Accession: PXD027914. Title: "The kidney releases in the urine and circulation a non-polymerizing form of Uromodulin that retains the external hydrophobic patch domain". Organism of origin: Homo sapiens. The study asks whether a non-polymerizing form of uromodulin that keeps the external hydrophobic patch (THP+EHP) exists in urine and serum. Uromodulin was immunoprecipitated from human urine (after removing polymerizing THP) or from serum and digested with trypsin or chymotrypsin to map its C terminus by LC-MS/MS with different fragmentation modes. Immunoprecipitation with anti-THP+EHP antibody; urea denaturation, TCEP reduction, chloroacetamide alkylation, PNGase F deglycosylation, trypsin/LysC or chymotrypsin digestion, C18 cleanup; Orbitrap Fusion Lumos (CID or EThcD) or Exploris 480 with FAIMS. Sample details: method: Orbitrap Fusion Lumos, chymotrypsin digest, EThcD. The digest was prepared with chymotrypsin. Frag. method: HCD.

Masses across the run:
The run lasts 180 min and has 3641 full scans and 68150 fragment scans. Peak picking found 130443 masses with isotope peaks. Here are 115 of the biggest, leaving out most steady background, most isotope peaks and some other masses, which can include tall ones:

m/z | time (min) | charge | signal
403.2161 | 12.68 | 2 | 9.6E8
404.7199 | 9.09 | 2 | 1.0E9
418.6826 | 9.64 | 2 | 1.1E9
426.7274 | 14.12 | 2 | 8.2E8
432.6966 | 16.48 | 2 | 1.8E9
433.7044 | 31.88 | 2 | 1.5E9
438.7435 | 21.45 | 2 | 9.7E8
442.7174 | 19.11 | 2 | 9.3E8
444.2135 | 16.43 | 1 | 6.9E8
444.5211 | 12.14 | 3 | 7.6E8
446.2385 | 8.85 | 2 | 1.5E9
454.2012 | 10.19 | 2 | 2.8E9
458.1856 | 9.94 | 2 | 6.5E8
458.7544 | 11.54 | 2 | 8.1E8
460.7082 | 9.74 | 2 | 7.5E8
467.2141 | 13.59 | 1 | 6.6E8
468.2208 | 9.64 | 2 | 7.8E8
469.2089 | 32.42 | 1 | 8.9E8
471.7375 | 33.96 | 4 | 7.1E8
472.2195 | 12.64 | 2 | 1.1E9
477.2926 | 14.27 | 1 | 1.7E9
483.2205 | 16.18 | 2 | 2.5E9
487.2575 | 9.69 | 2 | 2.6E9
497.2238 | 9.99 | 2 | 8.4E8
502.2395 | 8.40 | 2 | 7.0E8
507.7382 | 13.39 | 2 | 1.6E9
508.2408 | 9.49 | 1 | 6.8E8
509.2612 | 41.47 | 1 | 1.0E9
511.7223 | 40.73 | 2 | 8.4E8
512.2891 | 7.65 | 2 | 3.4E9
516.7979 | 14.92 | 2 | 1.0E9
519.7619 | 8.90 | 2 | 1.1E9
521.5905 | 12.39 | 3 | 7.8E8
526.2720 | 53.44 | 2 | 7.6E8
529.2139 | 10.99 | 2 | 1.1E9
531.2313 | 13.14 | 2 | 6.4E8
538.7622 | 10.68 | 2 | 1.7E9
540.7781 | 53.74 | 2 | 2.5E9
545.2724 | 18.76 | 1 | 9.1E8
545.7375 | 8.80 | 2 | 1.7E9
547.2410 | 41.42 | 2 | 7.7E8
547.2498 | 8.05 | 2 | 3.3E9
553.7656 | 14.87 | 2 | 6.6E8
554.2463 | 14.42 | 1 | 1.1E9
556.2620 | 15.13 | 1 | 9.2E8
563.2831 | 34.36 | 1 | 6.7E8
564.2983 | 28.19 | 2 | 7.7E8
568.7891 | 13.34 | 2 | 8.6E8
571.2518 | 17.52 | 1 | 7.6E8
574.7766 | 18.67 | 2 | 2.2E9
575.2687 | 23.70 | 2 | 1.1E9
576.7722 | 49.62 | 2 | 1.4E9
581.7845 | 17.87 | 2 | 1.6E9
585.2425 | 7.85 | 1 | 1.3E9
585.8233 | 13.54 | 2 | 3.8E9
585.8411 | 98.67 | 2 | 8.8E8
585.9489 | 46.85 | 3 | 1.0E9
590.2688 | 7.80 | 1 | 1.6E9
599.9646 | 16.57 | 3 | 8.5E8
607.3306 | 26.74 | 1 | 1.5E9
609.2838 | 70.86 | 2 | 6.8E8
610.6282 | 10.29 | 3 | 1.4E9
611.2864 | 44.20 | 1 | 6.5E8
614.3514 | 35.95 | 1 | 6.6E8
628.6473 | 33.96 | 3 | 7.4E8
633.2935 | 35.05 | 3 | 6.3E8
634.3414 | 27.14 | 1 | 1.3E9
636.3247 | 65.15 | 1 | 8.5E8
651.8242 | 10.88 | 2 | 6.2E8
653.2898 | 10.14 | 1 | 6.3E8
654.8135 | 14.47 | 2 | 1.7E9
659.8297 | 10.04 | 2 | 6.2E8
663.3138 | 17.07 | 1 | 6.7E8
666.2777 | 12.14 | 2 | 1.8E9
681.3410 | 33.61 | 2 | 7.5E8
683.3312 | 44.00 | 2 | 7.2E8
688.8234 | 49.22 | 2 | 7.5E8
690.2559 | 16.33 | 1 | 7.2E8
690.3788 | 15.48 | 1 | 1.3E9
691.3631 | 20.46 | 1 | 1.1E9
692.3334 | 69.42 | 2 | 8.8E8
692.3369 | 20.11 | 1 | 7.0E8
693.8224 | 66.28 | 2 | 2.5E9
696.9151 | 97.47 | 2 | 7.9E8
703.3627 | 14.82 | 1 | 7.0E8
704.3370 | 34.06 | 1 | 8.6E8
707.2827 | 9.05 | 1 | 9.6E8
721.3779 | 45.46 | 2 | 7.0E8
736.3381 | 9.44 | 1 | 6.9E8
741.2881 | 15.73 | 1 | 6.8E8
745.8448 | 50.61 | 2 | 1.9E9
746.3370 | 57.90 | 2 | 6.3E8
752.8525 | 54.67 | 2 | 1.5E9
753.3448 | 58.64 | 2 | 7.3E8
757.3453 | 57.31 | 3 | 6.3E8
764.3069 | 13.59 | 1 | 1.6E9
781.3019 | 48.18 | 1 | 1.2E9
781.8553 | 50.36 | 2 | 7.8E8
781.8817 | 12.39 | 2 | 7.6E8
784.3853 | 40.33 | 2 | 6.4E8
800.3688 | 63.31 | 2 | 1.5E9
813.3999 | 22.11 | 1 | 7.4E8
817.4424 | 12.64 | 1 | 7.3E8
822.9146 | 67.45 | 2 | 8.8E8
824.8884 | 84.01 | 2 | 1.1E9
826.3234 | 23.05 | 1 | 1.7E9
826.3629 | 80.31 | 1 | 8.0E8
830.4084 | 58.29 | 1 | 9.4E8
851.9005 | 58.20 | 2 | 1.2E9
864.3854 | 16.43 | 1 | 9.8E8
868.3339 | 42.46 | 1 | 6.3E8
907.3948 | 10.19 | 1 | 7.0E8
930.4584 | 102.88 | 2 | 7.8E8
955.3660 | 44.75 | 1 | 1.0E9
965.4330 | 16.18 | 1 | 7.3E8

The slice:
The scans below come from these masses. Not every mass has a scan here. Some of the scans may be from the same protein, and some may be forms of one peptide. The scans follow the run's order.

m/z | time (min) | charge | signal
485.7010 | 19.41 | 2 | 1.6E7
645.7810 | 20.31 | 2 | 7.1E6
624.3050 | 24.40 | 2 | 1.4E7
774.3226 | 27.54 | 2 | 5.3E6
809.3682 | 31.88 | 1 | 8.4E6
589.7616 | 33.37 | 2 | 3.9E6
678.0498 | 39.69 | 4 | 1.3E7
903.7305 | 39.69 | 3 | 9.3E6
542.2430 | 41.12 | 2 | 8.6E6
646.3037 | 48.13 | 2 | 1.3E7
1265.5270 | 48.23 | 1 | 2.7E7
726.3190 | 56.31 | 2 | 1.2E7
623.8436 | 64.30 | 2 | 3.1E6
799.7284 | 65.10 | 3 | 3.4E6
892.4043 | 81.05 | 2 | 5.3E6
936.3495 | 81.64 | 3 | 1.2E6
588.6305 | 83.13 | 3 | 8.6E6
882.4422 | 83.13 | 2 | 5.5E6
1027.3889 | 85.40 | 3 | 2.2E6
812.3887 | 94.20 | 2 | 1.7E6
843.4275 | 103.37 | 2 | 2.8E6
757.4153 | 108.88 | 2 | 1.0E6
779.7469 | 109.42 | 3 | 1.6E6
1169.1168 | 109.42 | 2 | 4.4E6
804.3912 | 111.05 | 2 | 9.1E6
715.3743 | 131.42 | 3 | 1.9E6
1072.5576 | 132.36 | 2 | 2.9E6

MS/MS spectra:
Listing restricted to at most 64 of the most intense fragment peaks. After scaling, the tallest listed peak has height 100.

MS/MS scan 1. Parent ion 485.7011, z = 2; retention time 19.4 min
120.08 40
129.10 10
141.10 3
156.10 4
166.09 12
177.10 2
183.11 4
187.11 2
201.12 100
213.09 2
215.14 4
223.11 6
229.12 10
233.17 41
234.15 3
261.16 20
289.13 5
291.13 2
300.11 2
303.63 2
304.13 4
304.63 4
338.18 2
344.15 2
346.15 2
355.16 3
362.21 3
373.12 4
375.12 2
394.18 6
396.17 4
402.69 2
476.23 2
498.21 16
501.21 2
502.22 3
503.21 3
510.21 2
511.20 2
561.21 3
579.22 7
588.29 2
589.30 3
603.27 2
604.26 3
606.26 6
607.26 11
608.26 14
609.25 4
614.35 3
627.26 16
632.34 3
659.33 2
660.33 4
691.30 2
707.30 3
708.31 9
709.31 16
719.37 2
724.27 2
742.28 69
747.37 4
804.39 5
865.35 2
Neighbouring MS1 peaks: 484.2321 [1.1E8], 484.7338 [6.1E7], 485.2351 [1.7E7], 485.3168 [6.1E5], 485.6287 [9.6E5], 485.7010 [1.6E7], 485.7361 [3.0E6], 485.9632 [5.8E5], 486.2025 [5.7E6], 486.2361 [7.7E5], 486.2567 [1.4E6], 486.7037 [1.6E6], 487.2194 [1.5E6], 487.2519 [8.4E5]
Fragment assignments: 338.18 y2, 498.21 y3, 627.26 y4, 742.28 y5, 229.12 b2, 344.15 b3, 724.27 y5-H2O, 201.12 a2, 561.21 int DEC[Carbamidomethyl]R
Possible sequences:
1) DIDEC[Carbamidomethyl]RY [fair, 70%]
Protein: Fibulin-5 (FBLN5, Q9UBX5) (or a close relative), if the peptide is right

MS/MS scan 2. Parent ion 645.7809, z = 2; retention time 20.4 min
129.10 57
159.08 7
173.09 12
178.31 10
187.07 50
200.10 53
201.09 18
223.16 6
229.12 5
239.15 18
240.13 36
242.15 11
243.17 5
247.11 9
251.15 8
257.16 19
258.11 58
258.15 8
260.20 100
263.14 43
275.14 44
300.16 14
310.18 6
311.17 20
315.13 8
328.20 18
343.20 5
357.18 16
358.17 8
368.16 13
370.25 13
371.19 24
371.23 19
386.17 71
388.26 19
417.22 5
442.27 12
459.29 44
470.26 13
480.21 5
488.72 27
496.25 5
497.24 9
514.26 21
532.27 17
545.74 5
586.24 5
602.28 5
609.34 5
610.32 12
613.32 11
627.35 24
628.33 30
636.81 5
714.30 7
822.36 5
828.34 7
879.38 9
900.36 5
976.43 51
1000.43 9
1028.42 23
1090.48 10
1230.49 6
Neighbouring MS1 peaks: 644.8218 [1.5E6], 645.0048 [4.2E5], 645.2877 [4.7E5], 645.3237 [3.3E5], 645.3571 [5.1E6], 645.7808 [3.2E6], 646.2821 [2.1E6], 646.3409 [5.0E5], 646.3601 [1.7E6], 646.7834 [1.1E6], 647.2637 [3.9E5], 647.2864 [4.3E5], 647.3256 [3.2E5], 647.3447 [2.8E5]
Fragment assignments: 263.14 y2, 822.36 y6, 879.38 y7, 976.43 y8, 488.72 y8 2+, 1090.48 y9, 545.74 y9 2+, 201.09 b2, 315.13 b3, 900.36 b8, 1028.42 b9, 480.21 y8-NH3 2+, 173.09 a2, 1000.43 a9
Possible sequences:
1) AENPGC[Carbamidomethyl]RDQPF [firm, 99%]
Protein: Fibulin-5 (FBLN5, Q9UBX5)

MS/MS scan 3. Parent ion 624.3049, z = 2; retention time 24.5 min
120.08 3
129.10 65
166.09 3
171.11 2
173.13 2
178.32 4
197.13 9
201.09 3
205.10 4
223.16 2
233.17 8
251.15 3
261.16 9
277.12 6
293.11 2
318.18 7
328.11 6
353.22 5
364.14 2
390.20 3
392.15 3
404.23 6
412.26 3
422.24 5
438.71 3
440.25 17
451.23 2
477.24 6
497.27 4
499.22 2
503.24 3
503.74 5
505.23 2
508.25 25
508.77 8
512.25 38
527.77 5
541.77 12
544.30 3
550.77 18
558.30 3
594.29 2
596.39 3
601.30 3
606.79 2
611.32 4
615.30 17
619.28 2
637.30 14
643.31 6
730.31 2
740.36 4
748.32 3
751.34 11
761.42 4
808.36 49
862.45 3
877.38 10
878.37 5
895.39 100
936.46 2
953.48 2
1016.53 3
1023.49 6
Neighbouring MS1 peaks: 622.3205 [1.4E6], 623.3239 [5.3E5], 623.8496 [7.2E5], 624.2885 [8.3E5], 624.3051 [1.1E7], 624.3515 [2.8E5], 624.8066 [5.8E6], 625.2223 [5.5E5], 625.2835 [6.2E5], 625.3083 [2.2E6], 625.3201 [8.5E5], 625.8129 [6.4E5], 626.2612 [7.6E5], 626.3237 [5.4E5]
Fragment assignments: 166.09 y1, 451.23 y3, 508.25 y4, 637.30 y5, 751.34 y6, 808.36 y7, 895.39 y8, 1023.49 y9, 512.25 y9 2+, 353.22 b3, 440.25 b4, 497.27 b5, 611.32 b6, 740.36 b7, 953.48 b9, 477.24 b9 2+, 541.77 b10 2+, 277.12 y2-H2O, 619.28 y5-H2O, 877.38 y8-H2O, 878.37 y8-NH3, 503.24 y9-H2O 2+, 503.74 y9-NH3 2+, 422.24 b4-H2O, 594.29 b6-NH3, 936.46 b9-NH3, 197.13 a2, 412.26 a4, 615.30 precursor-H2O 2+, 120.08 Imm-F
Possible sequences:
1) [Gln->pyro-Glu]-QIKSGNEGREF [firm, 99%]
Protein: Fibulin-5 (FBLN5, Q9UBX5)

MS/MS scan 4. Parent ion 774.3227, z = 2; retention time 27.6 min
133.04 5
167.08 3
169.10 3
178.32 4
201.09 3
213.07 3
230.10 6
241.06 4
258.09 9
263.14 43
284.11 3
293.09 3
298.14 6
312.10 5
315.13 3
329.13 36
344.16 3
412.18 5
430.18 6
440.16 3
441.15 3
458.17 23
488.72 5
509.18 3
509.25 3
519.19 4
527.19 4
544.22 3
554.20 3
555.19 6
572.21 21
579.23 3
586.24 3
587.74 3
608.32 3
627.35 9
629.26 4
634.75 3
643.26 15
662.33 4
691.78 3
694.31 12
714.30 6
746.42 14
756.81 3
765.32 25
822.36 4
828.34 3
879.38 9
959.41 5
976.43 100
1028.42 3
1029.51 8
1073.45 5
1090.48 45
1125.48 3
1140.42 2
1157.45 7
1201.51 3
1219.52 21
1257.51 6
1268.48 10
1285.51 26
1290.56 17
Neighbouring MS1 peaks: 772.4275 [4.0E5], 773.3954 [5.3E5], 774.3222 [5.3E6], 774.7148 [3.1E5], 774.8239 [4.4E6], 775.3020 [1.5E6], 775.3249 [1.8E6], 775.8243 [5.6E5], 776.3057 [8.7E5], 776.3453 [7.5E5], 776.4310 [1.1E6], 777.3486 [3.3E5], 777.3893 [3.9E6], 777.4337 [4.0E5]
Relative to scan 2, the neutral mass is about 257.08 Da heavier. Shared peaks include scan 2's y2, y6, y7, y8, y8 2+ and y9. Moved by the same mass: that scan's b2 to 458.17 (b4 here), b3 to 572.21 (b5 here), b8 to 1157.45 (b10 here), b9 to 1285.51 (b11 here).
Fragment assignments: 263.14 y2, 662.33 y5, 822.36 y6, 879.38 y7, 976.43 y8, 488.72 y8 2+, 1090.48 y9, 1219.52 y10, 1290.56 y11, 694.31 y12 2+, 258.09 b2, 329.13 b3, 458.17 b4, 572.21 b5, 1157.45 b10, 579.23 b10 2+, 1285.51 b11, 643.26 b11 2+, 691.78 b12 2+, 959.41 y8-NH3, 1073.45 y9-NH3, 1201.51 y10-H2O, 440.16 b4-H2O, 554.20 b5-H2O, 555.19 b5-NH3, 1140.42 b10-NH3, 1268.48 b11-NH3, 634.75 b11-NH3 2+, 133.04 a1, 230.10 a2, 430.18 a4, 544.22 a5, 1257.51 a11, 765.32 precursor-H2O 2+, 169.10 int PA, 201.09 int AE, 298.14 int PAE, 315.13 int AEN, 412.18 int PAEN, 586.24 int PGC[Carbamidomethyl]RD, 714.30 int PGC[Carbamidomethyl]RDQ
Possible sequences:
1) C[Carbamidomethyl]PAENPGC[Carbamidomethyl]RDQPF [firm, 99%]
Protein: Fibulin-5 (FBLN5, Q9UBX5)

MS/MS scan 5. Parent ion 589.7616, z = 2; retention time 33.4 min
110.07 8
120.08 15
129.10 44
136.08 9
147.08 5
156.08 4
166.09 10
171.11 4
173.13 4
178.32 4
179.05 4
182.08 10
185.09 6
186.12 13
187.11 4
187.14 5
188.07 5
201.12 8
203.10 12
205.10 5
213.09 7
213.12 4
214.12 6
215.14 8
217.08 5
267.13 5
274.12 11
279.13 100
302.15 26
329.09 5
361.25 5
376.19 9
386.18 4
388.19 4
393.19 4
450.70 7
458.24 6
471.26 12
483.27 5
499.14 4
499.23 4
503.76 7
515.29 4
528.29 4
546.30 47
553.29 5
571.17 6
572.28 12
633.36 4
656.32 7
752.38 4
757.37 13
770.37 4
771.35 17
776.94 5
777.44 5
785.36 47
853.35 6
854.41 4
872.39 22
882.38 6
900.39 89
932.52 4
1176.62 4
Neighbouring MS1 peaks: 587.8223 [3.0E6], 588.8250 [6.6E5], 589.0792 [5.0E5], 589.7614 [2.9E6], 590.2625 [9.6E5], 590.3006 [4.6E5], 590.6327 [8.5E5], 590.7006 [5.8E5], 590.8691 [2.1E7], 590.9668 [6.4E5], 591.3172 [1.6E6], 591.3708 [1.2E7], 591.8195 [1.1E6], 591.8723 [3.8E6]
Fragment assignments: 182.08 y1, 279.13 y2, 853.35 y6, 213.09 b2, 771.35 b6, 386.18 b6 2+, 900.39 b7, 450.70 b7 2+, 499.23 b8 2+, 882.38 b7-H2O, 185.09 a2, 872.39 a7, 656.32 int PIRC[Carbamidomethyl]E, 785.36 int PIRC[Carbamidomethyl]EE, 136.08 Imm-Y
Possible sequences:
1) DPIRC[Carbamidomethyl]EEPY [firm, 99%]
Protein: Fibulin-5 (FBLN5, Q9UBX5)

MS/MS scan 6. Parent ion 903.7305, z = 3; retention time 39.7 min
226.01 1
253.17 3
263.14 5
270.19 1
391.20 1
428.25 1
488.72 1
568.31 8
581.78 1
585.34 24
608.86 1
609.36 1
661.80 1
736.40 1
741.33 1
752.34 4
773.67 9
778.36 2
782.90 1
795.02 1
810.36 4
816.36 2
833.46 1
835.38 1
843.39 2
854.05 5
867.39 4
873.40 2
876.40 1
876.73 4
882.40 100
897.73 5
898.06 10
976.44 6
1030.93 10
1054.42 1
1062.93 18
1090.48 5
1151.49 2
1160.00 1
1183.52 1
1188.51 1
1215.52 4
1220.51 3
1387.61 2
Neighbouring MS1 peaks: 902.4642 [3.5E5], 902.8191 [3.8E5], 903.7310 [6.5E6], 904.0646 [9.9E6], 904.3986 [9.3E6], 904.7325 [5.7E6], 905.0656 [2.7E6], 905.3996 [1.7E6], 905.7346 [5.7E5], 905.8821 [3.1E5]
Compared with scan 4, this peptide measures about 1161.54 Da heavier. The peaks in common include that scan's y2, y8, y8 2+ and y9. Moved by the same mass, divided by the ion's charge: scan 4's b10 2+ to 1160.00 (b19 2+ here).
Fragment assignments: 263.14 y2, 391.20 y3, 976.44 y8, 488.72 y8 2+, 1090.48 y9, 1387.61 y12, 1062.93 y17 2+, 1220.51 y20 2+, 270.19 b2, 585.34 b5, 428.25 b7 2+, 581.78 b9 2+, 661.80 b10 2+, 810.36 b13 2+, 867.39 b14 2+, 1160.00 b19 2+, 1030.93 y17-CH4SO 2+, 1054.42 y17-NH3 2+, 1188.51 y20-CH4SO 2+, 253.17 b2-NH3, 568.31 b5-NH3, 1151.49 b19-NH3 2+, 1215.52 b20-NH3 2+, 882.40 precursor-CH4SO 3+, 897.73 precursor-H2O 3+, 898.06 precursor-NH3 3+
Possible sequences:
1) LRISDNRC[Carbamidomethyl]M[Oxidation]C[Carbamidomethyl]PAENPGC[Carbamidomethyl]RDQPF [good, 90%]
Protein: Fibulin-5 (FBLN5, Q9UBX5)

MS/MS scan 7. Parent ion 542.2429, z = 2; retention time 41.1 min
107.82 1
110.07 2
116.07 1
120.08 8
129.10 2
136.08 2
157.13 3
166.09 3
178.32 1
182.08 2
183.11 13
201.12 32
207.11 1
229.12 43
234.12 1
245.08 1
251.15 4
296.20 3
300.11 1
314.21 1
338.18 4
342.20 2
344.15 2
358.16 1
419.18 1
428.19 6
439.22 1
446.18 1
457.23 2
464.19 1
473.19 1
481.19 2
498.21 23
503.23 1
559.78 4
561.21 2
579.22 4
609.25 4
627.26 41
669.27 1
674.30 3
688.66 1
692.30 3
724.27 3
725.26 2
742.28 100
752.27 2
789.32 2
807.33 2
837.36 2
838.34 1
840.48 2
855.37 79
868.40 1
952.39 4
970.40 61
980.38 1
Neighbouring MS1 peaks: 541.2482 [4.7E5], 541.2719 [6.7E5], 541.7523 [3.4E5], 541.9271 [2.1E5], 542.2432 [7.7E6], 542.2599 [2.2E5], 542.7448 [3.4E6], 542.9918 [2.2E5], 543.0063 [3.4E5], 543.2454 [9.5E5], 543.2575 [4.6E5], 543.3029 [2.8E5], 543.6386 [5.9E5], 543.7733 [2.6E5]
Fragment assignments: 182.08 y1, 338.18 y2, 498.21 y3, 627.26 y4, 742.28 y5, 855.37 y6, 428.19 y6 2+, 970.40 y7, 229.12 b2, 342.20 b3, 457.23 b4, 481.19 y3-NH3, 609.25 y4-H2O, 724.27 y5-H2O, 725.26 y5-NH3, 837.36 y6-H2O, 838.34 y6-NH3, 419.18 y6-H2O 2+, 952.39 y7-H2O, 439.22 b4-H2O, 201.12 a2, 314.21 a3, 245.08 int DE, 344.15 int DID, 358.16 int IDE, 446.18 int EC[Carbamidomethyl]R, 473.19 int DIDE, 561.21 int DEC[Carbamidomethyl]R, 136.08 Imm-Y
Possible sequences:
1) LDIDEC[Carbamidomethyl]RY [firm, 99%]
Protein: Fibulin-5 (FBLN5, Q9UBX5)

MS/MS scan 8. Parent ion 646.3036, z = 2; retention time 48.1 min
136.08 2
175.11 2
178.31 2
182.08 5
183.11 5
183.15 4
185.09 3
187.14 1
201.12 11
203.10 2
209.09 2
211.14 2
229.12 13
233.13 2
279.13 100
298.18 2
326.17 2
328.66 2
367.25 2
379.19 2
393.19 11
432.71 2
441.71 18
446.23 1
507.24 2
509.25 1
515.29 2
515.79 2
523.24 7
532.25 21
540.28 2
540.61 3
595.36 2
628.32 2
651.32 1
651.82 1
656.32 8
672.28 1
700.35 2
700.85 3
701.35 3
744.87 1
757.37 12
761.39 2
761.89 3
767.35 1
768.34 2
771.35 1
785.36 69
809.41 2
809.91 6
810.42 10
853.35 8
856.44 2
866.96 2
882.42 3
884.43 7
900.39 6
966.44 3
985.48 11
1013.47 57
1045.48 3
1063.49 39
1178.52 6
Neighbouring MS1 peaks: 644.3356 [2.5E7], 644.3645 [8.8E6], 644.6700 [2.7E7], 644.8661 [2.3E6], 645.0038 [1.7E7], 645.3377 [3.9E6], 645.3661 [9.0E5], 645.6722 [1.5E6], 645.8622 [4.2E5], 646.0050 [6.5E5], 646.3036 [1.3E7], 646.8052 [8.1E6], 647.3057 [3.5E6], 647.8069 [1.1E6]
Compared with scan 5, this peptide measures about 113.08 Da heavier. The peaks in common include scan 5's y1, y2 and y6. Shifted by that mass, divided by the ion's charge: scan 5's b2 to 326.17 (b3 here), b6 to 884.43 (b7 here), b7 to 1013.47 (b8 here), b7 2+ to 507.24 (b8 2+ here).
Fragment assignments: 182.08 y1, 279.13 y2, 853.35 y6, 966.44 y7, 1063.49 y8, 532.25 y8 2+, 1178.52 y9, 229.12 b2, 326.17 b3, 595.36 b5, 884.43 b7, 1013.47 b8, 507.24 b8 2+, 1045.48 y8-H2O, 523.24 y8-H2O 2+, 201.12 a2, 856.44 a7, 985.48 a8, 183.15 int PI-CO, 211.14 int PI, 367.25 int PIR, 656.32 int PIRC[Carbamidomethyl]E, 785.36 int PIRC[Carbamidomethyl]EE, 136.08 Imm-Y
Possible sequences:
1) IDPIRC[Carbamidomethyl]EEPY [firm, 99%]
Protein: Fibulin-5 (FBLN5, Q9UBX5)

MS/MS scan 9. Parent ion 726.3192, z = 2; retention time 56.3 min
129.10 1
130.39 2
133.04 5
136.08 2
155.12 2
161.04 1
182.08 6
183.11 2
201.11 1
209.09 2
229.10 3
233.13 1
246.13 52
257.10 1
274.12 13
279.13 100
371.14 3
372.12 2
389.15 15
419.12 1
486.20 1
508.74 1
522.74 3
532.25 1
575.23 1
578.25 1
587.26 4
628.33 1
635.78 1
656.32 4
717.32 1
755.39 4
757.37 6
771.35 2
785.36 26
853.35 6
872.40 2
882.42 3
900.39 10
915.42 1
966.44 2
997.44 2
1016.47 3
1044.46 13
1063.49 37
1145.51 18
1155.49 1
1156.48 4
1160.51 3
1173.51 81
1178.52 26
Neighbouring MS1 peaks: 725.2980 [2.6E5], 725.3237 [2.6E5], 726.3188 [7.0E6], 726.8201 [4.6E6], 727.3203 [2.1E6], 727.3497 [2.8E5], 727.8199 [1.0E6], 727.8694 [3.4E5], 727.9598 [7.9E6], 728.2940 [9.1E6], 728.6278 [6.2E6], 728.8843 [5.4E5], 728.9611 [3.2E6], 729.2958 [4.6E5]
Against scan 8, this peptide measures about 160.03 Da heavier. Recurring here: that scan's y1, y2, y6, y7, y8, y8 2+ and y9. Shifted by that mass: that scan's b2 to 389.15 (b3 here), b3 to 486.20 (b4 here), b5 to 755.39 (b6 here), b7 to 1044.46 (b8 here), b8 to 1173.51 (b9 here).
Fragment assignments: 182.08 y1, 279.13 y2, 853.35 y6, 966.44 y7, 1063.49 y8, 532.25 y8 2+, 1178.52 y9, 274.12 b2, 389.15 b3, 486.20 b4, 755.39 b6, 915.42 b7, 1044.46 b8, 522.74 b8 2+, 1173.51 b9, 587.26 b9 2+, 635.78 b10 2+, 1160.51 y9-H2O, 371.14 b3-H2O, 1155.49 b9-H2O, 1156.48 b9-NH3, 578.25 b9-H2O 2+, 133.04 a1, 246.13 a2, 1016.47 a8, 1145.51 a9, 717.32 precursor-H2O 2+, 419.12 int C[Carbamidomethyl]EE, 575.23 int RC[Carbamidomethyl]EE, 656.32 int PIRC[Carbamidomethyl]E, 785.36 int PIRC[Carbamidomethyl]EE, 136.08 Imm-Y
Possible sequences:
1) C[Carbamidomethyl]IDPIRC[Carbamidomethyl]EEPY [firm, 99%]
Protein: Fibulin-5 (FBLN5, Q9UBX5)

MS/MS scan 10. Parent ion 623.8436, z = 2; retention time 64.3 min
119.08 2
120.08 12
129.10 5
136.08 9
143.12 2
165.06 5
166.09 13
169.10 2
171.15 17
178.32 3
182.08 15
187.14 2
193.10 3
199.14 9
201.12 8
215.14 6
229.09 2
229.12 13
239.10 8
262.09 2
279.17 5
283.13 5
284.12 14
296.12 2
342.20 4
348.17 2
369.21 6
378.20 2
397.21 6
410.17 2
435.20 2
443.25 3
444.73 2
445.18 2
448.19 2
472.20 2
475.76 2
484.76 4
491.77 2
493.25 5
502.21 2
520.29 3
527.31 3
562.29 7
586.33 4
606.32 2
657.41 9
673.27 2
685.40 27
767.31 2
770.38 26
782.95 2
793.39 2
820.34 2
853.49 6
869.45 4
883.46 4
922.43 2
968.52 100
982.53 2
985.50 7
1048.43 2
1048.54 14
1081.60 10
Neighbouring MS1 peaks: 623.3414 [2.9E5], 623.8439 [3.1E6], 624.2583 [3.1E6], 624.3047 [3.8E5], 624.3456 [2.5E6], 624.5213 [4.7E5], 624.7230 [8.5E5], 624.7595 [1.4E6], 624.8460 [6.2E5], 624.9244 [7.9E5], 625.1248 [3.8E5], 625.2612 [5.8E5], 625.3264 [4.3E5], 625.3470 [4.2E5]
Fragment assignments: 166.09 y1, 279.17 y2, 562.29 y5, 1048.54 y10, 199.14 b2, 586.33 b6, 685.40 b7, 853.49 b9, 968.52 b10, 484.76 b10 2+, 1081.60 b11, 475.76 b10-H2O 2+, 171.15 a2, 657.41 a7, 169.10 int PA, 201.12 int DI-CO, 229.12 int DI, 284.12 int PAD, 397.21 int PADI, 120.08 Imm-F
Possible sequences:
1) VVSGRSVPADIF [firm, 99%]
Protein: Fibulin-5 (FBLN5, Q9UBX5)

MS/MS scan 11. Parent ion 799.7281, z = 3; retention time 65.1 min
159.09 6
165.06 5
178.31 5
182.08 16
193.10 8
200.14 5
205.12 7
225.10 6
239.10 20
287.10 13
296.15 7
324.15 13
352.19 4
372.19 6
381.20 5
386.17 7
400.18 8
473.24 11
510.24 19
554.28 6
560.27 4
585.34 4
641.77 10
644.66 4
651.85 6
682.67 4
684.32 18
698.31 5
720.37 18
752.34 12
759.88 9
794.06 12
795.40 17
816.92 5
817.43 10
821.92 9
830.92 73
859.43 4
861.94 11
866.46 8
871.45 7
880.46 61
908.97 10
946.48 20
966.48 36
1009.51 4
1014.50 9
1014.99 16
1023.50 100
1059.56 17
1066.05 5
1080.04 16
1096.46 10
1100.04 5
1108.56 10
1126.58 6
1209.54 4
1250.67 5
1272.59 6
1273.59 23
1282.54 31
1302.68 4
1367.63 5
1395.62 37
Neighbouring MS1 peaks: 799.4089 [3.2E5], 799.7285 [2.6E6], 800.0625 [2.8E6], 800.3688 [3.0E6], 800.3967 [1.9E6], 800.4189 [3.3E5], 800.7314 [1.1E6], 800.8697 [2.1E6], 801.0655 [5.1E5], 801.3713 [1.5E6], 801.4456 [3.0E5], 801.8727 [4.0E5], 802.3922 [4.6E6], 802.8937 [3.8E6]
Fragment assignments: 182.08 y1, 239.10 y2, 352.19 y3, 225.10 b2, 381.20 b3, 510.24 b4, 817.43 b7, 946.48 b8, 1059.56 b9, 1302.68 b11, 651.85 b11 2+, 759.88 b13 2+, 795.40 b14 2+, 830.92 b15 2+, 880.46 b16 2+, 908.97 b17 2+, 966.48 b18 2+, 1023.50 b19 2+, 1080.04 b20 2+, 1108.56 b21 2+, 821.92 b15-H2O 2+, 871.45 b16-H2O 2+, 1014.50 b19-H2O 2+, 1014.99 b19-NH3 2+, 1100.04 b21-NH3 2+, 794.06 precursor-NH3 3+, 287.10 int GDN, 386.17 int VGDN, 400.18 int GDNI
Possible sequences:
1) SHREPPLELKDTDAAVGDNIGY [firm, 99%]
Protein: Actin-related protein 2/3 complex subunit 2 (ARPC2, O15144)

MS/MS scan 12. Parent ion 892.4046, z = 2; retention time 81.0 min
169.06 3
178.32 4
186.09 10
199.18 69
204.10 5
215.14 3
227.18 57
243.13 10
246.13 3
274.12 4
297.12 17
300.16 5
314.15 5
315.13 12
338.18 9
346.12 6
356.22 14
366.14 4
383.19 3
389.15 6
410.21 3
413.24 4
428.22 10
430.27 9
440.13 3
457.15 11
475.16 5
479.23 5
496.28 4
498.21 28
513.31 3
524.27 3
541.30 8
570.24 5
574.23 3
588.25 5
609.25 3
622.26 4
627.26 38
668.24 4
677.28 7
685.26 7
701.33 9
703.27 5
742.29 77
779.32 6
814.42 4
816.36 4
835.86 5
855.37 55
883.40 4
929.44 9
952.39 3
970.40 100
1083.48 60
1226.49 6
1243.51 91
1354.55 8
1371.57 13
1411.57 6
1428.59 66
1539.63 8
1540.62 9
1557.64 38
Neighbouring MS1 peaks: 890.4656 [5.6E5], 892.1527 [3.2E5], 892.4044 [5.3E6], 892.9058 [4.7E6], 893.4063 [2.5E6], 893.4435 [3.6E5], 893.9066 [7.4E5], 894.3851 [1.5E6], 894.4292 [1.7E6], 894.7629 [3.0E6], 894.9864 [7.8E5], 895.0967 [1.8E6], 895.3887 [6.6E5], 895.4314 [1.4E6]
Against scan 7, the neutral mass is about 700.32 Da heavier. Shared peaks include scan 7's y2, y3, y4, y5, y6 and y7. Shifted by that mass: that scan's b2 to 929.44 (b8 here).
Fragment assignments: 338.18 y2, 498.21 y3, 627.26 y4, 742.29 y5, 855.37 y6, 970.40 y7, 1083.48 y8, 1243.51 y9, 622.26 y9 2+, 1371.57 y10, 1428.59 y11, 1557.64 y12, 779.32 y12 2+, 835.86 y13 2+, 227.18 b2, 356.22 b3, 413.24 b4, 541.30 b5, 701.33 b6, 814.42 b7, 929.44 b8, 609.25 y4-H2O, 952.39 y7-H2O, 1226.49 y9-NH3, 1354.55 y10-NH3, 677.28 y10-H2O 2+, 1411.57 y11-NH3, 1539.63 y12-H2O, 1540.62 y12-NH3, 524.27 b5-NH3, 199.18 a2, 513.31 a5, 883.40 precursor-H2O 2+, 186.09 int GQ, 215.14 int LE-CO, 243.13 int LE, 246.13 int C[Carbamidomethyl]L-CO, 274.12 int C[Carbamidomethyl]L, 297.12 int EGQ-H2O, 300.16 int LEG, 315.13 int EGQ, 346.12 int GQC[Carbamidomethyl], 389.15 int C[Carbamidomethyl]LD, 428.22 int LEGQ, 475.16 int EGQC[Carbamidomethyl]
Possible sequences:
1) LLEGQC[Carbamidomethyl]LDIDEC[Carbamidomethyl]RY [firm, 99%]
Protein: Fibulin-5 (FBLN5, Q9UBX5)

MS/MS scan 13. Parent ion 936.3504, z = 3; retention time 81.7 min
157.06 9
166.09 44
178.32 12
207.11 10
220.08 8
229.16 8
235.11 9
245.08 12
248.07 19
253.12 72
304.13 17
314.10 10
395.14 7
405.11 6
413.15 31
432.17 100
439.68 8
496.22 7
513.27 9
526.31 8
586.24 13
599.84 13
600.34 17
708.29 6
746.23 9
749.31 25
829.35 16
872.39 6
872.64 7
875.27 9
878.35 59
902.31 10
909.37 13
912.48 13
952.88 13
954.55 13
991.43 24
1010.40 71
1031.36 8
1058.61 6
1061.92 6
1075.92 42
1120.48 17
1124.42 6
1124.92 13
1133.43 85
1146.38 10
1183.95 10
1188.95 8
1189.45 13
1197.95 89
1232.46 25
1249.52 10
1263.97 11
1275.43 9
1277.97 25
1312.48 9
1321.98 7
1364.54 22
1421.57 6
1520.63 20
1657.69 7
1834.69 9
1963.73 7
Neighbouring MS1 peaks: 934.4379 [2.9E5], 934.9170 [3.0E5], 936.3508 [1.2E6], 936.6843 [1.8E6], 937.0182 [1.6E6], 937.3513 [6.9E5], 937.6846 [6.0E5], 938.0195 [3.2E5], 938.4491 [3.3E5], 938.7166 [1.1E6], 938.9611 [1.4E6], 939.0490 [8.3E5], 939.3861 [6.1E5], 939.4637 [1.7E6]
Fragment assignments: 166.09 y1, 253.12 y2, 413.15 y3, 432.17 b3, 586.24 b5, 749.31 b6, 878.35 b7, 439.68 b7 2+, 991.43 b8, 496.22 b8 2+, 1120.48 b9, 1249.52 b10, 1364.54 b11, 1421.57 b12, 1520.63 b13, 1657.69 b14, 829.35 b14 2+, 909.37 b15 2+, 952.88 b16 2+, 1010.40 b17 2+, 1075.92 b18 2+, 1133.43 b19 2+, 1197.95 b20 2+, 1277.97 b21 2+, 235.11 y2-H2O, 395.14 y3-H2O, 1124.42 b19-H2O 2+, 1124.92 b19-NH3 2+, 1188.95 b20-H2O 2+, 1189.45 b20-NH3 2+, 1312.48 b22-H2O 2+, 220.08 int C[Carbamidomethyl]S-CO, 245.08 int ED, 248.07 int C[Carbamidomethyl]S, 405.11 int DEC[Carbamidomethyl]
Possible sequences:
1) RC[Carbamidomethyl]DPGYELEEDGVHC[Carbamidomethyl]SDMDEC[Carbamidomethyl]SF [firm, 99%]
Protein: Fibulin-5 (FBLN5, Q9UBX5)

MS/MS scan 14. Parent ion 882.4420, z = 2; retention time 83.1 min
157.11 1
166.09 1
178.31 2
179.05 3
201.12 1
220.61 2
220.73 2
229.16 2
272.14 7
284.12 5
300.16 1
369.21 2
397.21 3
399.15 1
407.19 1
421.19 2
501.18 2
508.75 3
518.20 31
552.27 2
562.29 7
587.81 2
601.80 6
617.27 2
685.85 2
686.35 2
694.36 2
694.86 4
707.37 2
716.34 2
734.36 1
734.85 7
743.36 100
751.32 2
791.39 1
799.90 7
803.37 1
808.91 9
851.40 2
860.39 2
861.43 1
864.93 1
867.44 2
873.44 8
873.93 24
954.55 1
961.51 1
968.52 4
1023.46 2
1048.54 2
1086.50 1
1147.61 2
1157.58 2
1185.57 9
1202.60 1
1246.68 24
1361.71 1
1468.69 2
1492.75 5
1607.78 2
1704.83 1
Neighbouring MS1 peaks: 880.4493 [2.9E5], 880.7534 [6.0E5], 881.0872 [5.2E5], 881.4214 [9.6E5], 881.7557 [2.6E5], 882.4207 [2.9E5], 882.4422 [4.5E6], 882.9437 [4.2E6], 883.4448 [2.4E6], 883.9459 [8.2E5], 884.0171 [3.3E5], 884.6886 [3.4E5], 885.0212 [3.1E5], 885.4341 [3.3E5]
Relative to scan 10, this peptide measures about 517.20 Da heavier. The peaks in common include that scan's y1, y5 and y10. Shifted by that mass, divided by the ion's charge: scan 10's b2 to 716.34 (b6 here), b7 to 1202.60 (b11 here), b10 2+ to 743.36 (b14 2+ here).
Fragment assignments: 166.09 y1, 562.29 y5, 961.51 y9, 1048.54 y10, 1147.61 y11, 1246.68 y12, 1361.71 y13, 1492.75 y14, 1607.78 y15, 272.14 b2, 518.20 b4, 617.27 b5, 716.34 b6, 803.37 b7, 860.39 b8, 508.75 b9 2+, 552.27 b10 2+, 1202.60 b11, 601.80 b11 2+, 685.85 b13 2+, 743.36 b14 2+, 799.90 b15 2+, 501.18 b4-NH3, 1086.50 b10-NH3, 1185.57 b11-NH3, 1468.69 b14-NH3, 734.36 b14-H2O 2+, 734.85 b14-NH3 2+, 791.39 b15-NH3 2+, 873.44 precursor-H2O 2+, 873.93 precursor-NH3 2+, 284.12 int PAD, 300.16 int ADI, 397.21 int PADI, 686.35 b13 2+ M+1
Possible sequences:
1) RDMDVVSGRSVPADIF [firm, 99%]
Protein: Fibulin-5 (FBLN5, Q9UBX5)

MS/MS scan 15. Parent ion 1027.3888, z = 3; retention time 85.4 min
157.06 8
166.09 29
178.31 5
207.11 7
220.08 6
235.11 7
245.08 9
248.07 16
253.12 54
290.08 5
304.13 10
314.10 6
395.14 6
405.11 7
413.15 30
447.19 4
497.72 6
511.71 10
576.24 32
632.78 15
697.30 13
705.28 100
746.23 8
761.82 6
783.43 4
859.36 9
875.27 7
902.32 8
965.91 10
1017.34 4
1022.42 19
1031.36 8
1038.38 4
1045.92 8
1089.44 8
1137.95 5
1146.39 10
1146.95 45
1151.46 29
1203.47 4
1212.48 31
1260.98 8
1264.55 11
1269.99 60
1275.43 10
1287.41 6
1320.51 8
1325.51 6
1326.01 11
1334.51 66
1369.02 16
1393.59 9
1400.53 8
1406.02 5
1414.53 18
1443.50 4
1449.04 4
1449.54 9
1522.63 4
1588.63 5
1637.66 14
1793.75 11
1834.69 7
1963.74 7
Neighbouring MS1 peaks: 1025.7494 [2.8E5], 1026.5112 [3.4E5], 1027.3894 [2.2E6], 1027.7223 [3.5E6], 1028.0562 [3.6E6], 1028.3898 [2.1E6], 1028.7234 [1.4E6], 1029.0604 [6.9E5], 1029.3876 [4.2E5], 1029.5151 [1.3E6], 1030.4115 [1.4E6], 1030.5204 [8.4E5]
Against scan 13, the neutral mass is about 273.12 Da heavier. Recurring here: that scan's y1, y2 and y3. Moved by the same mass, divided by the ion's charge: scan 13's b3 to 705.28 (b5 here), b5 to 859.36 (b7 here), b6 to 1022.42 (b8 here), b7 to 1151.46 (b9 here), b7 2+ to 576.24 (b9 2+ here).
Fragment assignments: 166.09 y1, 253.12 y2, 413.15 y3, 1287.41 y10, 1443.50 y12, 705.28 b5, 859.36 b7, 1022.42 b8, 511.71 b8 2+, 1151.46 b9, 576.24 b9 2+, 1264.55 b10, 632.78 b10 2+, 1393.59 b11, 697.30 b11 2+, 1522.63 b12, 761.82 b12 2+, 1637.66 b13, 1793.75 b15, 965.91 b16 2+, 1045.92 b17 2+, 1089.44 b18 2+, 1146.95 b19 2+, 1212.48 b20 2+, 1269.99 b21 2+, 1334.51 b22 2+, 1414.53 b23 2+, 235.11 y2-H2O, 395.14 y3-H2O, 1137.95 b19-H2O 2+, 1203.47 b20-H2O 2+, 1260.98 b21-H2O 2+, 1325.51 b22-H2O 2+, 1326.01 b22-NH3 2+, 1406.02 b23-NH3 2+, 1449.04 b24-H2O 2+, 1449.54 b24-NH3 2+, 220.08 int C[Carbamidomethyl]S-CO, 245.08 int ED, 248.07 int C[Carbamidomethyl]S, 290.08 int EC[Carbamidomethyl], 405.11 int DEC[Carbamidomethyl], 447.19 int PGYE
Possible sequences:
1) IC[Carbamidomethyl]RC[Carbamidomethyl]DPGYELEEDGVHC[Carbamidomethyl]SDMDEC[Carbamidomethyl]SF [firm, 99%]
Protein: Fibulin-5 (FBLN5, Q9UBX5)

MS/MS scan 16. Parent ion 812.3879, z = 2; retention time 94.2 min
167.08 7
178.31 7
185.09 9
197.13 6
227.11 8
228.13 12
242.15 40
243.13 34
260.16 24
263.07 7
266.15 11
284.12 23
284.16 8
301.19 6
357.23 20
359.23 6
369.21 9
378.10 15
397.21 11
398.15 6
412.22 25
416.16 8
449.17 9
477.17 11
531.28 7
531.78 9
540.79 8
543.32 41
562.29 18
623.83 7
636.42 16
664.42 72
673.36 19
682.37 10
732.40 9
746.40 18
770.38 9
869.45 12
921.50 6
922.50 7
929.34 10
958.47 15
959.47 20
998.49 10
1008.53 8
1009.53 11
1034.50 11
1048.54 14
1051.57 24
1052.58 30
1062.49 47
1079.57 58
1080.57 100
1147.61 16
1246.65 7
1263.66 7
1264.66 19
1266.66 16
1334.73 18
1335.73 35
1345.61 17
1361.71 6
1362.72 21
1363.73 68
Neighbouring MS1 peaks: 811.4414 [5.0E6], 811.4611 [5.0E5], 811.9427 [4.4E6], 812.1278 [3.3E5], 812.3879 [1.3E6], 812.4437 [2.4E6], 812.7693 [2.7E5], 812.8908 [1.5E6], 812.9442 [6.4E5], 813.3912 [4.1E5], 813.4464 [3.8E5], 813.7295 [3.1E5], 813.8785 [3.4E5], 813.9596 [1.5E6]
Relative to scan 14, this peptide measures about 140.11 Da lighter. Shared peaks include scan 14's y5, y10, y11 and y13. Moved by the same mass: that scan's b4 to 378.10 (b3 here), b5 to 477.17 (b4 here), b11 to 1062.49 (b10 here).
Fragment assignments: 562.29 y5, 1048.54 y10, 1147.61 y11, 1361.71 y13, 263.07 b2, 378.10 b3, 477.17 b4, 1062.49 b10, 1345.61 b13, 998.49 b10-CH4SO, 449.17 a4, 1034.50 a10
Possible sequences:
1) DM[Oxidation]DVVSGRSVPADIF [good, 90%]
Protein: Fibulin-5 (FBLN5, Q9UBX5)

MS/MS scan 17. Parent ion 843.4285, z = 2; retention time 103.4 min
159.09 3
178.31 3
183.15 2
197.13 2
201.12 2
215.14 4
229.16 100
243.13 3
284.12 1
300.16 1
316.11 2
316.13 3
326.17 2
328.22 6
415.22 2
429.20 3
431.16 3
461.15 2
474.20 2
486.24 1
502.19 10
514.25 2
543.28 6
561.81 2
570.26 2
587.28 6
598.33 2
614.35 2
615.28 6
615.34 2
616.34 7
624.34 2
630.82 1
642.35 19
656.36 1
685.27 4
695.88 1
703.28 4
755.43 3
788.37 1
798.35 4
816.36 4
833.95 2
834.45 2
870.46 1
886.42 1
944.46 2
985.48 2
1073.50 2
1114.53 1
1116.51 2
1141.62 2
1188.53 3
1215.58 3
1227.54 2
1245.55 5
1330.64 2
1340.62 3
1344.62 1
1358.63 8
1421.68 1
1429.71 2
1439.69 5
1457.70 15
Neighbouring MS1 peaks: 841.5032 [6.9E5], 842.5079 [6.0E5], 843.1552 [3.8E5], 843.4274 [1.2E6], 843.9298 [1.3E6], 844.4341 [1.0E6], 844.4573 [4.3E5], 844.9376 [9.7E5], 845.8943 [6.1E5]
Fragment assignments: 229.16 y2, 328.22 y3, 243.13 b2, 703.28 b6, 816.36 b7, 944.46 b8, 1073.50 b9, 1188.53 b10, 1245.55 b11, 1358.63 b12, 1457.70 b13, 326.17 b3-H2O, 685.27 b6-H2O, 798.35 b7-H2O, 1227.54 b11-H2O, 1340.62 b12-H2O, 1439.69 b13-H2O, 215.14 a2, 788.37 a7, 1330.64 a12, 1429.71 a13, 197.13 int VP, 461.15 int TEDD
Possible sequences:
1) ELTEDDIKEDGIVPL [firm, 99%]
Protein: Thioredoxin-like protein 1 (TXNL1, O43396)

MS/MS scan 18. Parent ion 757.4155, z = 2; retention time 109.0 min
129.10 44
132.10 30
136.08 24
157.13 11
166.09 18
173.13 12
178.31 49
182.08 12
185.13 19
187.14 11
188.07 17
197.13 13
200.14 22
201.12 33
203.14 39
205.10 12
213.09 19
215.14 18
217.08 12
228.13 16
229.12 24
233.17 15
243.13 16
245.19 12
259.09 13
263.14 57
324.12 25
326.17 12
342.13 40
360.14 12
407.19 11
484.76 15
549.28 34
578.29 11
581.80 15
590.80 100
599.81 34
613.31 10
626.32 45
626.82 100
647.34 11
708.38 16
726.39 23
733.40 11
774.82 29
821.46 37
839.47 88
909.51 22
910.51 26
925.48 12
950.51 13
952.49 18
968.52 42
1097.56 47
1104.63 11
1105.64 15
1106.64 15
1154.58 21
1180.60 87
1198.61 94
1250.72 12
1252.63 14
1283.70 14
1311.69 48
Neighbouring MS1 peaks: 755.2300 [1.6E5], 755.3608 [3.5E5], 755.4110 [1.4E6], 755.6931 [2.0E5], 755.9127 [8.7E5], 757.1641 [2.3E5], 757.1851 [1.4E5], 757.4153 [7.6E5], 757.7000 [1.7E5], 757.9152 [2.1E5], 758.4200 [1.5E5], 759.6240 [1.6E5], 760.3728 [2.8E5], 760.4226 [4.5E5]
Fragment assignments: 132.10 y1, 203.14 y2, 229.12 b2, 613.31 b5, 726.39 b6, 839.47 b7, 968.52 b8, 484.76 b8 2+, 1097.56 b9, 549.28 b9 2+, 1198.61 b10, 599.81 b10 2+, 1311.69 b11, 185.13 y2-H2O, 708.38 b6-H2O, 821.46 b7-H2O, 950.51 b8-H2O, 1180.60 b10-H2O, 590.80 b10-H2O 2+, 647.34 b11-H2O 2+, 201.12 a2, 1283.70 a11, 187.14 int TL-CO, 197.13 int TL-H2O, 215.14 int TL, 243.13 int IE, 259.09 int EE, 342.13 int EET-H2O, 360.14 int EET
Possible sequences:
1) EVNNRIIEETLAL [firm, 99%]
Protein: Actin-related protein 2/3 complex subunit 2 (ARPC2, O15144)

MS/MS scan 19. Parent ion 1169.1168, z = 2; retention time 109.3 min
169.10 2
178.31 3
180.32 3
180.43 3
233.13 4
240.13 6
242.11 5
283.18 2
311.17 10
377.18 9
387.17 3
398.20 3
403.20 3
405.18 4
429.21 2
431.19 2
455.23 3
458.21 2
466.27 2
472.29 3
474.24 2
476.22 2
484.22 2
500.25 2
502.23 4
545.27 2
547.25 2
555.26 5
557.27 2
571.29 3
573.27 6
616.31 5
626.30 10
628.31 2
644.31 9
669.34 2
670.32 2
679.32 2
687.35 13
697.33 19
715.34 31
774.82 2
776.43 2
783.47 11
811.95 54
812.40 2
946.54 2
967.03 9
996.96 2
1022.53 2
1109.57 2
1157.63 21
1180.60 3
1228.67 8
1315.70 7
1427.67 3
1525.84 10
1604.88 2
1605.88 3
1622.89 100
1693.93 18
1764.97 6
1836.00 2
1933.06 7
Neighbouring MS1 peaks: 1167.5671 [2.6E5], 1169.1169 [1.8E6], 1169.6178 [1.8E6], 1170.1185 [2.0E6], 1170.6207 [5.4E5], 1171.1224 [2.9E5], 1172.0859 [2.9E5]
Fragment assignments: 472.29 y4, 783.47 y7, 946.54 y8, 1157.63 y10, 1228.67 y11, 1315.70 y12, 1525.84 y14, 1622.89 y15, 811.95 y15 2+, 1693.93 y16, 1764.97 y17, 1836.00 y18, 1933.06 y19, 967.03 y19 2+, 242.11 b3, 405.18 b4, 502.23 b5, 573.27 b6, 644.31 b7, 715.34 b8, 812.40 b9, 1022.53 b11, 1109.57 b12, 1180.60 b13, 1604.88 y15-H2O, 1605.88 y15-NH3, 387.17 b4-H2O, 484.22 b5-H2O, 555.26 b6-H2O, 626.30 b7-H2O, 697.33 b8-H2O, 377.18 a4, 474.24 a5, 545.27 a6, 616.31 a7, 687.35 a8, 169.10 int PA, 240.13 int PAA, 311.17 int PAAA, 403.20 int YPAA, 429.21 int PYPA, 466.27 int PPLSA, 476.22 int NYPT, 500.25 int PYPAA, 571.29 int PYPAAA
Possible sequences:
1) SGPYPAAAPPLSAPNYPTISRPL [firm, 99%]
Protein: Fibulin-5 (FBLN5, Q9UBX5)

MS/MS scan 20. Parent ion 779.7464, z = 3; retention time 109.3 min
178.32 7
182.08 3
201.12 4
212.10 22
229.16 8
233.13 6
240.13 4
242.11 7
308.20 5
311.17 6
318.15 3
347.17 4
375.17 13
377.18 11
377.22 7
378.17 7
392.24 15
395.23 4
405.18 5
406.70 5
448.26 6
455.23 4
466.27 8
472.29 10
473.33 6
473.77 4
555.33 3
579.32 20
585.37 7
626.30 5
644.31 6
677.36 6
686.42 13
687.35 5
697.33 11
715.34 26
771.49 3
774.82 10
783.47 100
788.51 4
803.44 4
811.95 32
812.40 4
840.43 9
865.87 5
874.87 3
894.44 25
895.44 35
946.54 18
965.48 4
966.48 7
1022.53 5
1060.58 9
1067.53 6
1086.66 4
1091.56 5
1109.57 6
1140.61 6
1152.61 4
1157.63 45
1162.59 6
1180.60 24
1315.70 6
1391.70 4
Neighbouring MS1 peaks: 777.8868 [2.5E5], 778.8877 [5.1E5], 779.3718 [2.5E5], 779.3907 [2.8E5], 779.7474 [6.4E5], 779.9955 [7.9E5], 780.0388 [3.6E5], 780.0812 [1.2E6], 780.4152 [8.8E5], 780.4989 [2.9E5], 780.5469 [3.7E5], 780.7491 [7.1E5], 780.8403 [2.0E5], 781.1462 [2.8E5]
Same neutral mass as scan 19, at another charge and at about the same time. The peaks in common include scan 19's b12, b13, y4, y7, y8, y10, y12 and y15 2+.
Fragment assignments: 229.16 y2, 472.29 y4, 585.37 y5, 686.42 y6, 783.47 y7, 392.24 y7 2+, 946.54 y8, 473.77 y8 2+, 1060.58 y9, 1157.63 y10, 579.32 y10 2+, 1315.70 y12, 811.95 y15 2+, 242.11 b3, 405.18 b4, 644.31 b7, 715.34 b8, 812.40 b9, 1022.53 b11, 1109.57 b12, 1180.60 b13, 1391.70 b15, 1140.61 y10-NH3, 803.44 y15-NH3 2+, 626.30 b7-H2O, 697.33 b8-H2O, 1091.56 b12-H2O, 1162.59 b13-H2O, 377.18 a4, 687.35 a8, 1152.61 a13, 201.12 int LS, 212.10 int PN, 240.13 int PAA, 308.20 int PPL, 311.17 int PAAA, 318.15 int GPY, 375.17 int PNY, 395.23 int PPLS, 466.27 int PPLSA, 555.33 int PTISR
Possible sequences:
1) SGPYPAAAPPLSAPNYPTISRPL [firm, 99%]
Protein: Fibulin-5 (FBLN5, Q9UBX5)

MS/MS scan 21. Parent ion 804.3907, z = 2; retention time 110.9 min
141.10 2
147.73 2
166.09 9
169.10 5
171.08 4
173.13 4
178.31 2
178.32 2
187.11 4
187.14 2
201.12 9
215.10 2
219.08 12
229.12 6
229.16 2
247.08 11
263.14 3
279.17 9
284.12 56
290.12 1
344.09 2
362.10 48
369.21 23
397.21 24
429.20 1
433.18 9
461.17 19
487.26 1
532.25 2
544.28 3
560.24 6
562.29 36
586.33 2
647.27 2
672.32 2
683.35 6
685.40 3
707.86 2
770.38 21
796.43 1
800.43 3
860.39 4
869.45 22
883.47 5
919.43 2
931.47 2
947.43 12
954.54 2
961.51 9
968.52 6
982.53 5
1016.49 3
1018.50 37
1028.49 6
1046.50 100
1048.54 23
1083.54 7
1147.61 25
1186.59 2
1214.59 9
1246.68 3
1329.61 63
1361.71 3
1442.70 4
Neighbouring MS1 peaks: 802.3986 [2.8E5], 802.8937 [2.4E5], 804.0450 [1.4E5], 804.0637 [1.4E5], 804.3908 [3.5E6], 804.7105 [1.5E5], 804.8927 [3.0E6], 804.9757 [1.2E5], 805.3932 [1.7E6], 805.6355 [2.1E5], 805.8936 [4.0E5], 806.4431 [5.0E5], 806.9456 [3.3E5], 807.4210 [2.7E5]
Against scan 16, the neutral mass is about 15.99 Da lighter. Recurring here: scan 16's y5, y10, y11 and y13. Moved by the same mass: that scan's b2 to 247.08, b3 to 362.10, b4 to 461.17, b10 to 1046.50, b13 to 1329.61.
Fragment assignments: 166.09 y1, 279.17 y2, 562.29 y5, 961.51 y9, 1048.54 y10, 1147.61 y11, 1246.68 y12, 1361.71 y13, 247.08 b2, 362.10 b3, 461.17 b4, 560.24 b5, 647.27 b6, 860.39 b8, 947.43 b9, 1046.50 b10, 1214.59 b12, 1329.61 b13, 1442.70 b14, 544.28 y5-H2O, 344.09 b3-H2O, 1028.49 b10-H2O, 219.08 a2, 433.18 a4, 532.25 a5, 919.43 a9, 1018.50 a10, 1186.59 a12, 141.10 int PA-CO, 169.10 int PA, 187.11 int VS, 201.12 int DI-CO, 215.10 int DV, 229.12 int DI, 284.12 int PAD, 397.21 int PADI
Possible sequences:
1) DMDVVSGRSVPADIF [firm, 99%]
Protein: Fibulin-5 (FBLN5, Q9UBX5)

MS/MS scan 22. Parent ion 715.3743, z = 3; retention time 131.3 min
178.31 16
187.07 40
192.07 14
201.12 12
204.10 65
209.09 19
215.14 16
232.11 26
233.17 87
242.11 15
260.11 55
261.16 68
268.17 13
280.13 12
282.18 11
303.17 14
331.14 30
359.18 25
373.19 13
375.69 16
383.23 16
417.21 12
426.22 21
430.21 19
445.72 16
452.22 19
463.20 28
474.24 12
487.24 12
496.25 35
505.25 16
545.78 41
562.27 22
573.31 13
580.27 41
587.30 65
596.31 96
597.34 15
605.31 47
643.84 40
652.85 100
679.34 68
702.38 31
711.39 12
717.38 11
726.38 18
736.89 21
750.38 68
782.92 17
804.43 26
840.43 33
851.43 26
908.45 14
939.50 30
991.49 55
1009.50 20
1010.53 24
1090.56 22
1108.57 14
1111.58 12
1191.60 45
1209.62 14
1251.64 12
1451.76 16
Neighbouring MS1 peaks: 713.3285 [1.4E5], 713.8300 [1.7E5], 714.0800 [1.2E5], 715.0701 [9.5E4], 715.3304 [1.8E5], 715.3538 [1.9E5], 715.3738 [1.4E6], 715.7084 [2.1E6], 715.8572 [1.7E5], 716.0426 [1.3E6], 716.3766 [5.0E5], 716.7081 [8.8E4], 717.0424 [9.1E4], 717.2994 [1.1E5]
Fragment assignments: 204.10 y2, 303.17 y3, 463.20 y4, 562.27 y5, 596.31 y18 3+, 261.16 b2, 597.34 b6, 840.43 b8, 939.50 b9, 1010.53 b10, 1111.58 b11, 187.07 y2-NH3, 1251.64 b13-H2O, 1451.76 b15-H2O, 233.17 a2, 331.14 int C[Carbamidomethyl]VA, 359.18 int VC[Carbamidomethyl]V, 373.19 int IVC[Carbamidomethyl], 430.21 int VC[Carbamidomethyl]VA, 452.22 int PPAAD, 474.24 int TIVC[Carbamidomethyl], 580.27 int PPAADQ
Possible sequences:
1) IFPPAADQVATGTVTIVC[Carbamidomethyl]VAN [firm, 99%]

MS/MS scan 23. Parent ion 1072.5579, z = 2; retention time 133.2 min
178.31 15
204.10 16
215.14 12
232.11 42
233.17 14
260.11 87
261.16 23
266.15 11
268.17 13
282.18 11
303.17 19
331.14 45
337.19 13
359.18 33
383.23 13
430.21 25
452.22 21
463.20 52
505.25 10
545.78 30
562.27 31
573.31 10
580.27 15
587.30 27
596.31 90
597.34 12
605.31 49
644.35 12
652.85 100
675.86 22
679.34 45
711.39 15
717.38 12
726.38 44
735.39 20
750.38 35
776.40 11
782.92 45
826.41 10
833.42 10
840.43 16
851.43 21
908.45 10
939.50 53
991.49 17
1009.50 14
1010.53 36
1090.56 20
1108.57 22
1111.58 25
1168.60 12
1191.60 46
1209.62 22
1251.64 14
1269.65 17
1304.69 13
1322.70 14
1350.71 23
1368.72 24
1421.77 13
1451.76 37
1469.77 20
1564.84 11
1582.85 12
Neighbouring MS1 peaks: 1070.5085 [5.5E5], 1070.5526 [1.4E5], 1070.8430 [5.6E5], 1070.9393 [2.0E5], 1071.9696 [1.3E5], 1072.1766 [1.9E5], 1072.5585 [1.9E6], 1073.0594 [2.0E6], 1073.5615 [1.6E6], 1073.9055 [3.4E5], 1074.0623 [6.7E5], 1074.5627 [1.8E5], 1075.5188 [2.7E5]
The same neutral mass as scan 22, in a different charge state, but 2 min later. Recurring here: that scan's b8, b9, b10, b11, y2, y3, y4 and y5.
Fragment assignments: 204.10 y2, 303.17 y3, 463.20 y4, 562.27 y5, 776.40 y7, 1304.69 y13, 261.16 b2, 597.34 b6, 840.43 b8, 939.50 b9, 1010.53 b10, 1111.58 b11, 1168.60 b12, 1269.65 b13, 1368.72 b14, 1469.77 b15, 1582.85 b16, 1251.64 b13-H2O, 1350.71 b14-H2O, 1451.76 b15-H2O, 1564.84 b16-H2O, 233.17 a2, 266.15 int PPA, 331.14 int C[Carbamidomethyl]VA, 337.19 int PPAA, 359.18 int VC[Carbamidomethyl]V, 430.21 int VC[Carbamidomethyl]VA, 452.22 int PPAAD, 580.27 int PPAADQ
Possible sequences:
1) IFPPAADQVATGTVTIVC[Carbamidomethyl]VAN [firm, 99%]

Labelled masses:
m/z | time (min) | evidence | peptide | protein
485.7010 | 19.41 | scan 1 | DIDEC[Carbamidomethyl]RY (uncertain) | FBLN5 (or a close relative), if the peptide is right
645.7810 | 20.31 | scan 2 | AENPGC[Carbamidomethyl]RDQPF | FBLN5
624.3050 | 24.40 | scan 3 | [Gln->pyro-Glu]-QIKSGNEGREF | FBLN5
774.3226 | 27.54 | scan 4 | C[Carbamidomethyl]PAENPGC[Carbamidomethyl]RDQPF | FBLN5
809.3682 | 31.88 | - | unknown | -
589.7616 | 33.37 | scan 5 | DPIRC[Carbamidomethyl]EEPY | FBLN5
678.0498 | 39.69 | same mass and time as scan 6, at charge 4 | LRISDNRC[Carbamidomethyl]M[Oxidation]C[Carbamidomethyl]PAENPGC[Carbamidomethyl]RDQPF | FBLN5
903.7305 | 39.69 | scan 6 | LRISDNRC[Carbamidomethyl]M[Oxidation]C[Carbamidomethyl]PAENPGC[Carbamidomethyl]RDQPF | FBLN5
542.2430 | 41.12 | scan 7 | LDIDEC[Carbamidomethyl]RY | FBLN5
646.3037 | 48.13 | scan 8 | IDPIRC[Carbamidomethyl]EEPY | FBLN5
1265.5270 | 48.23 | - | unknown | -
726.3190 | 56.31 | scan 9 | C[Carbamidomethyl]IDPIRC[Carbamidomethyl]EEPY | FBLN5
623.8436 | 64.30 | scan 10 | VVSGRSVPADIF | FBLN5
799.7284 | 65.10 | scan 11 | SHREPPLELKDTDAAVGDNIGY | ARPC2
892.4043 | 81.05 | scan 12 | LLEGQC[Carbamidomethyl]LDIDEC[Carbamidomethyl]RY | FBLN5
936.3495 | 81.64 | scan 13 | RC[Carbamidomethyl]DPGYELEEDGVHC[Carbamidomethyl]SDMDEC[Carbamidomethyl]SF | FBLN5
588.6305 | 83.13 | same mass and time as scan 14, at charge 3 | RDMDVVSGRSVPADIF | FBLN5
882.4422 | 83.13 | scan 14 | RDMDVVSGRSVPADIF | FBLN5
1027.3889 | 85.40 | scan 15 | IC[Carbamidomethyl]RC[Carbamidomethyl]DPGYELEEDGVHC[Carbamidomethyl]SDMDEC[Carbamidomethyl]SF | FBLN5
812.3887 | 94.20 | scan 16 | DM[Oxidation]DVVSGRSVPADIF | FBLN5
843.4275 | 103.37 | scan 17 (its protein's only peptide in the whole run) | ELTEDDIKEDGIVPL | TXNL1 (rests on one peptide)
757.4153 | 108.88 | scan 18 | EVNNRIIEETLAL | ARPC2
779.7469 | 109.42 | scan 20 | SGPYPAAAPPLSAPNYPTISRPL | FBLN5
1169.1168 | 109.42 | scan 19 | SGPYPAAAPPLSAPNYPTISRPL | FBLN5
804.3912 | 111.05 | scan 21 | DMDVVSGRSVPADIF | FBLN5
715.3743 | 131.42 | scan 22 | IFPPAADQVATGTVTIVC[Carbamidomethyl]VAN | -
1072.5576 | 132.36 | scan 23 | IFPPAADQVATGTVTIVC[Carbamidomethyl]VAN | -

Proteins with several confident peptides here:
- Scans 2, 3, 4, 5, 6, 7, 8, 9, 10, 12, 13, 14, 15, 16, 19, 20 and 21: 15 peptides of Fibulin-5 (FBLN5, Q9UBX5). These scans cover residues 89-111, 161-174, 229-253, 314-346, 351-366 and 382-392 of its 448 residues. Scan 1 may belong here too.
- Scans 11 and 18: 2 peptides of Actin-related protein 2/3 complex subunit 2 (ARPC2, O15144). These scans cover residues 5-17 and 201-222 of its 300 residues.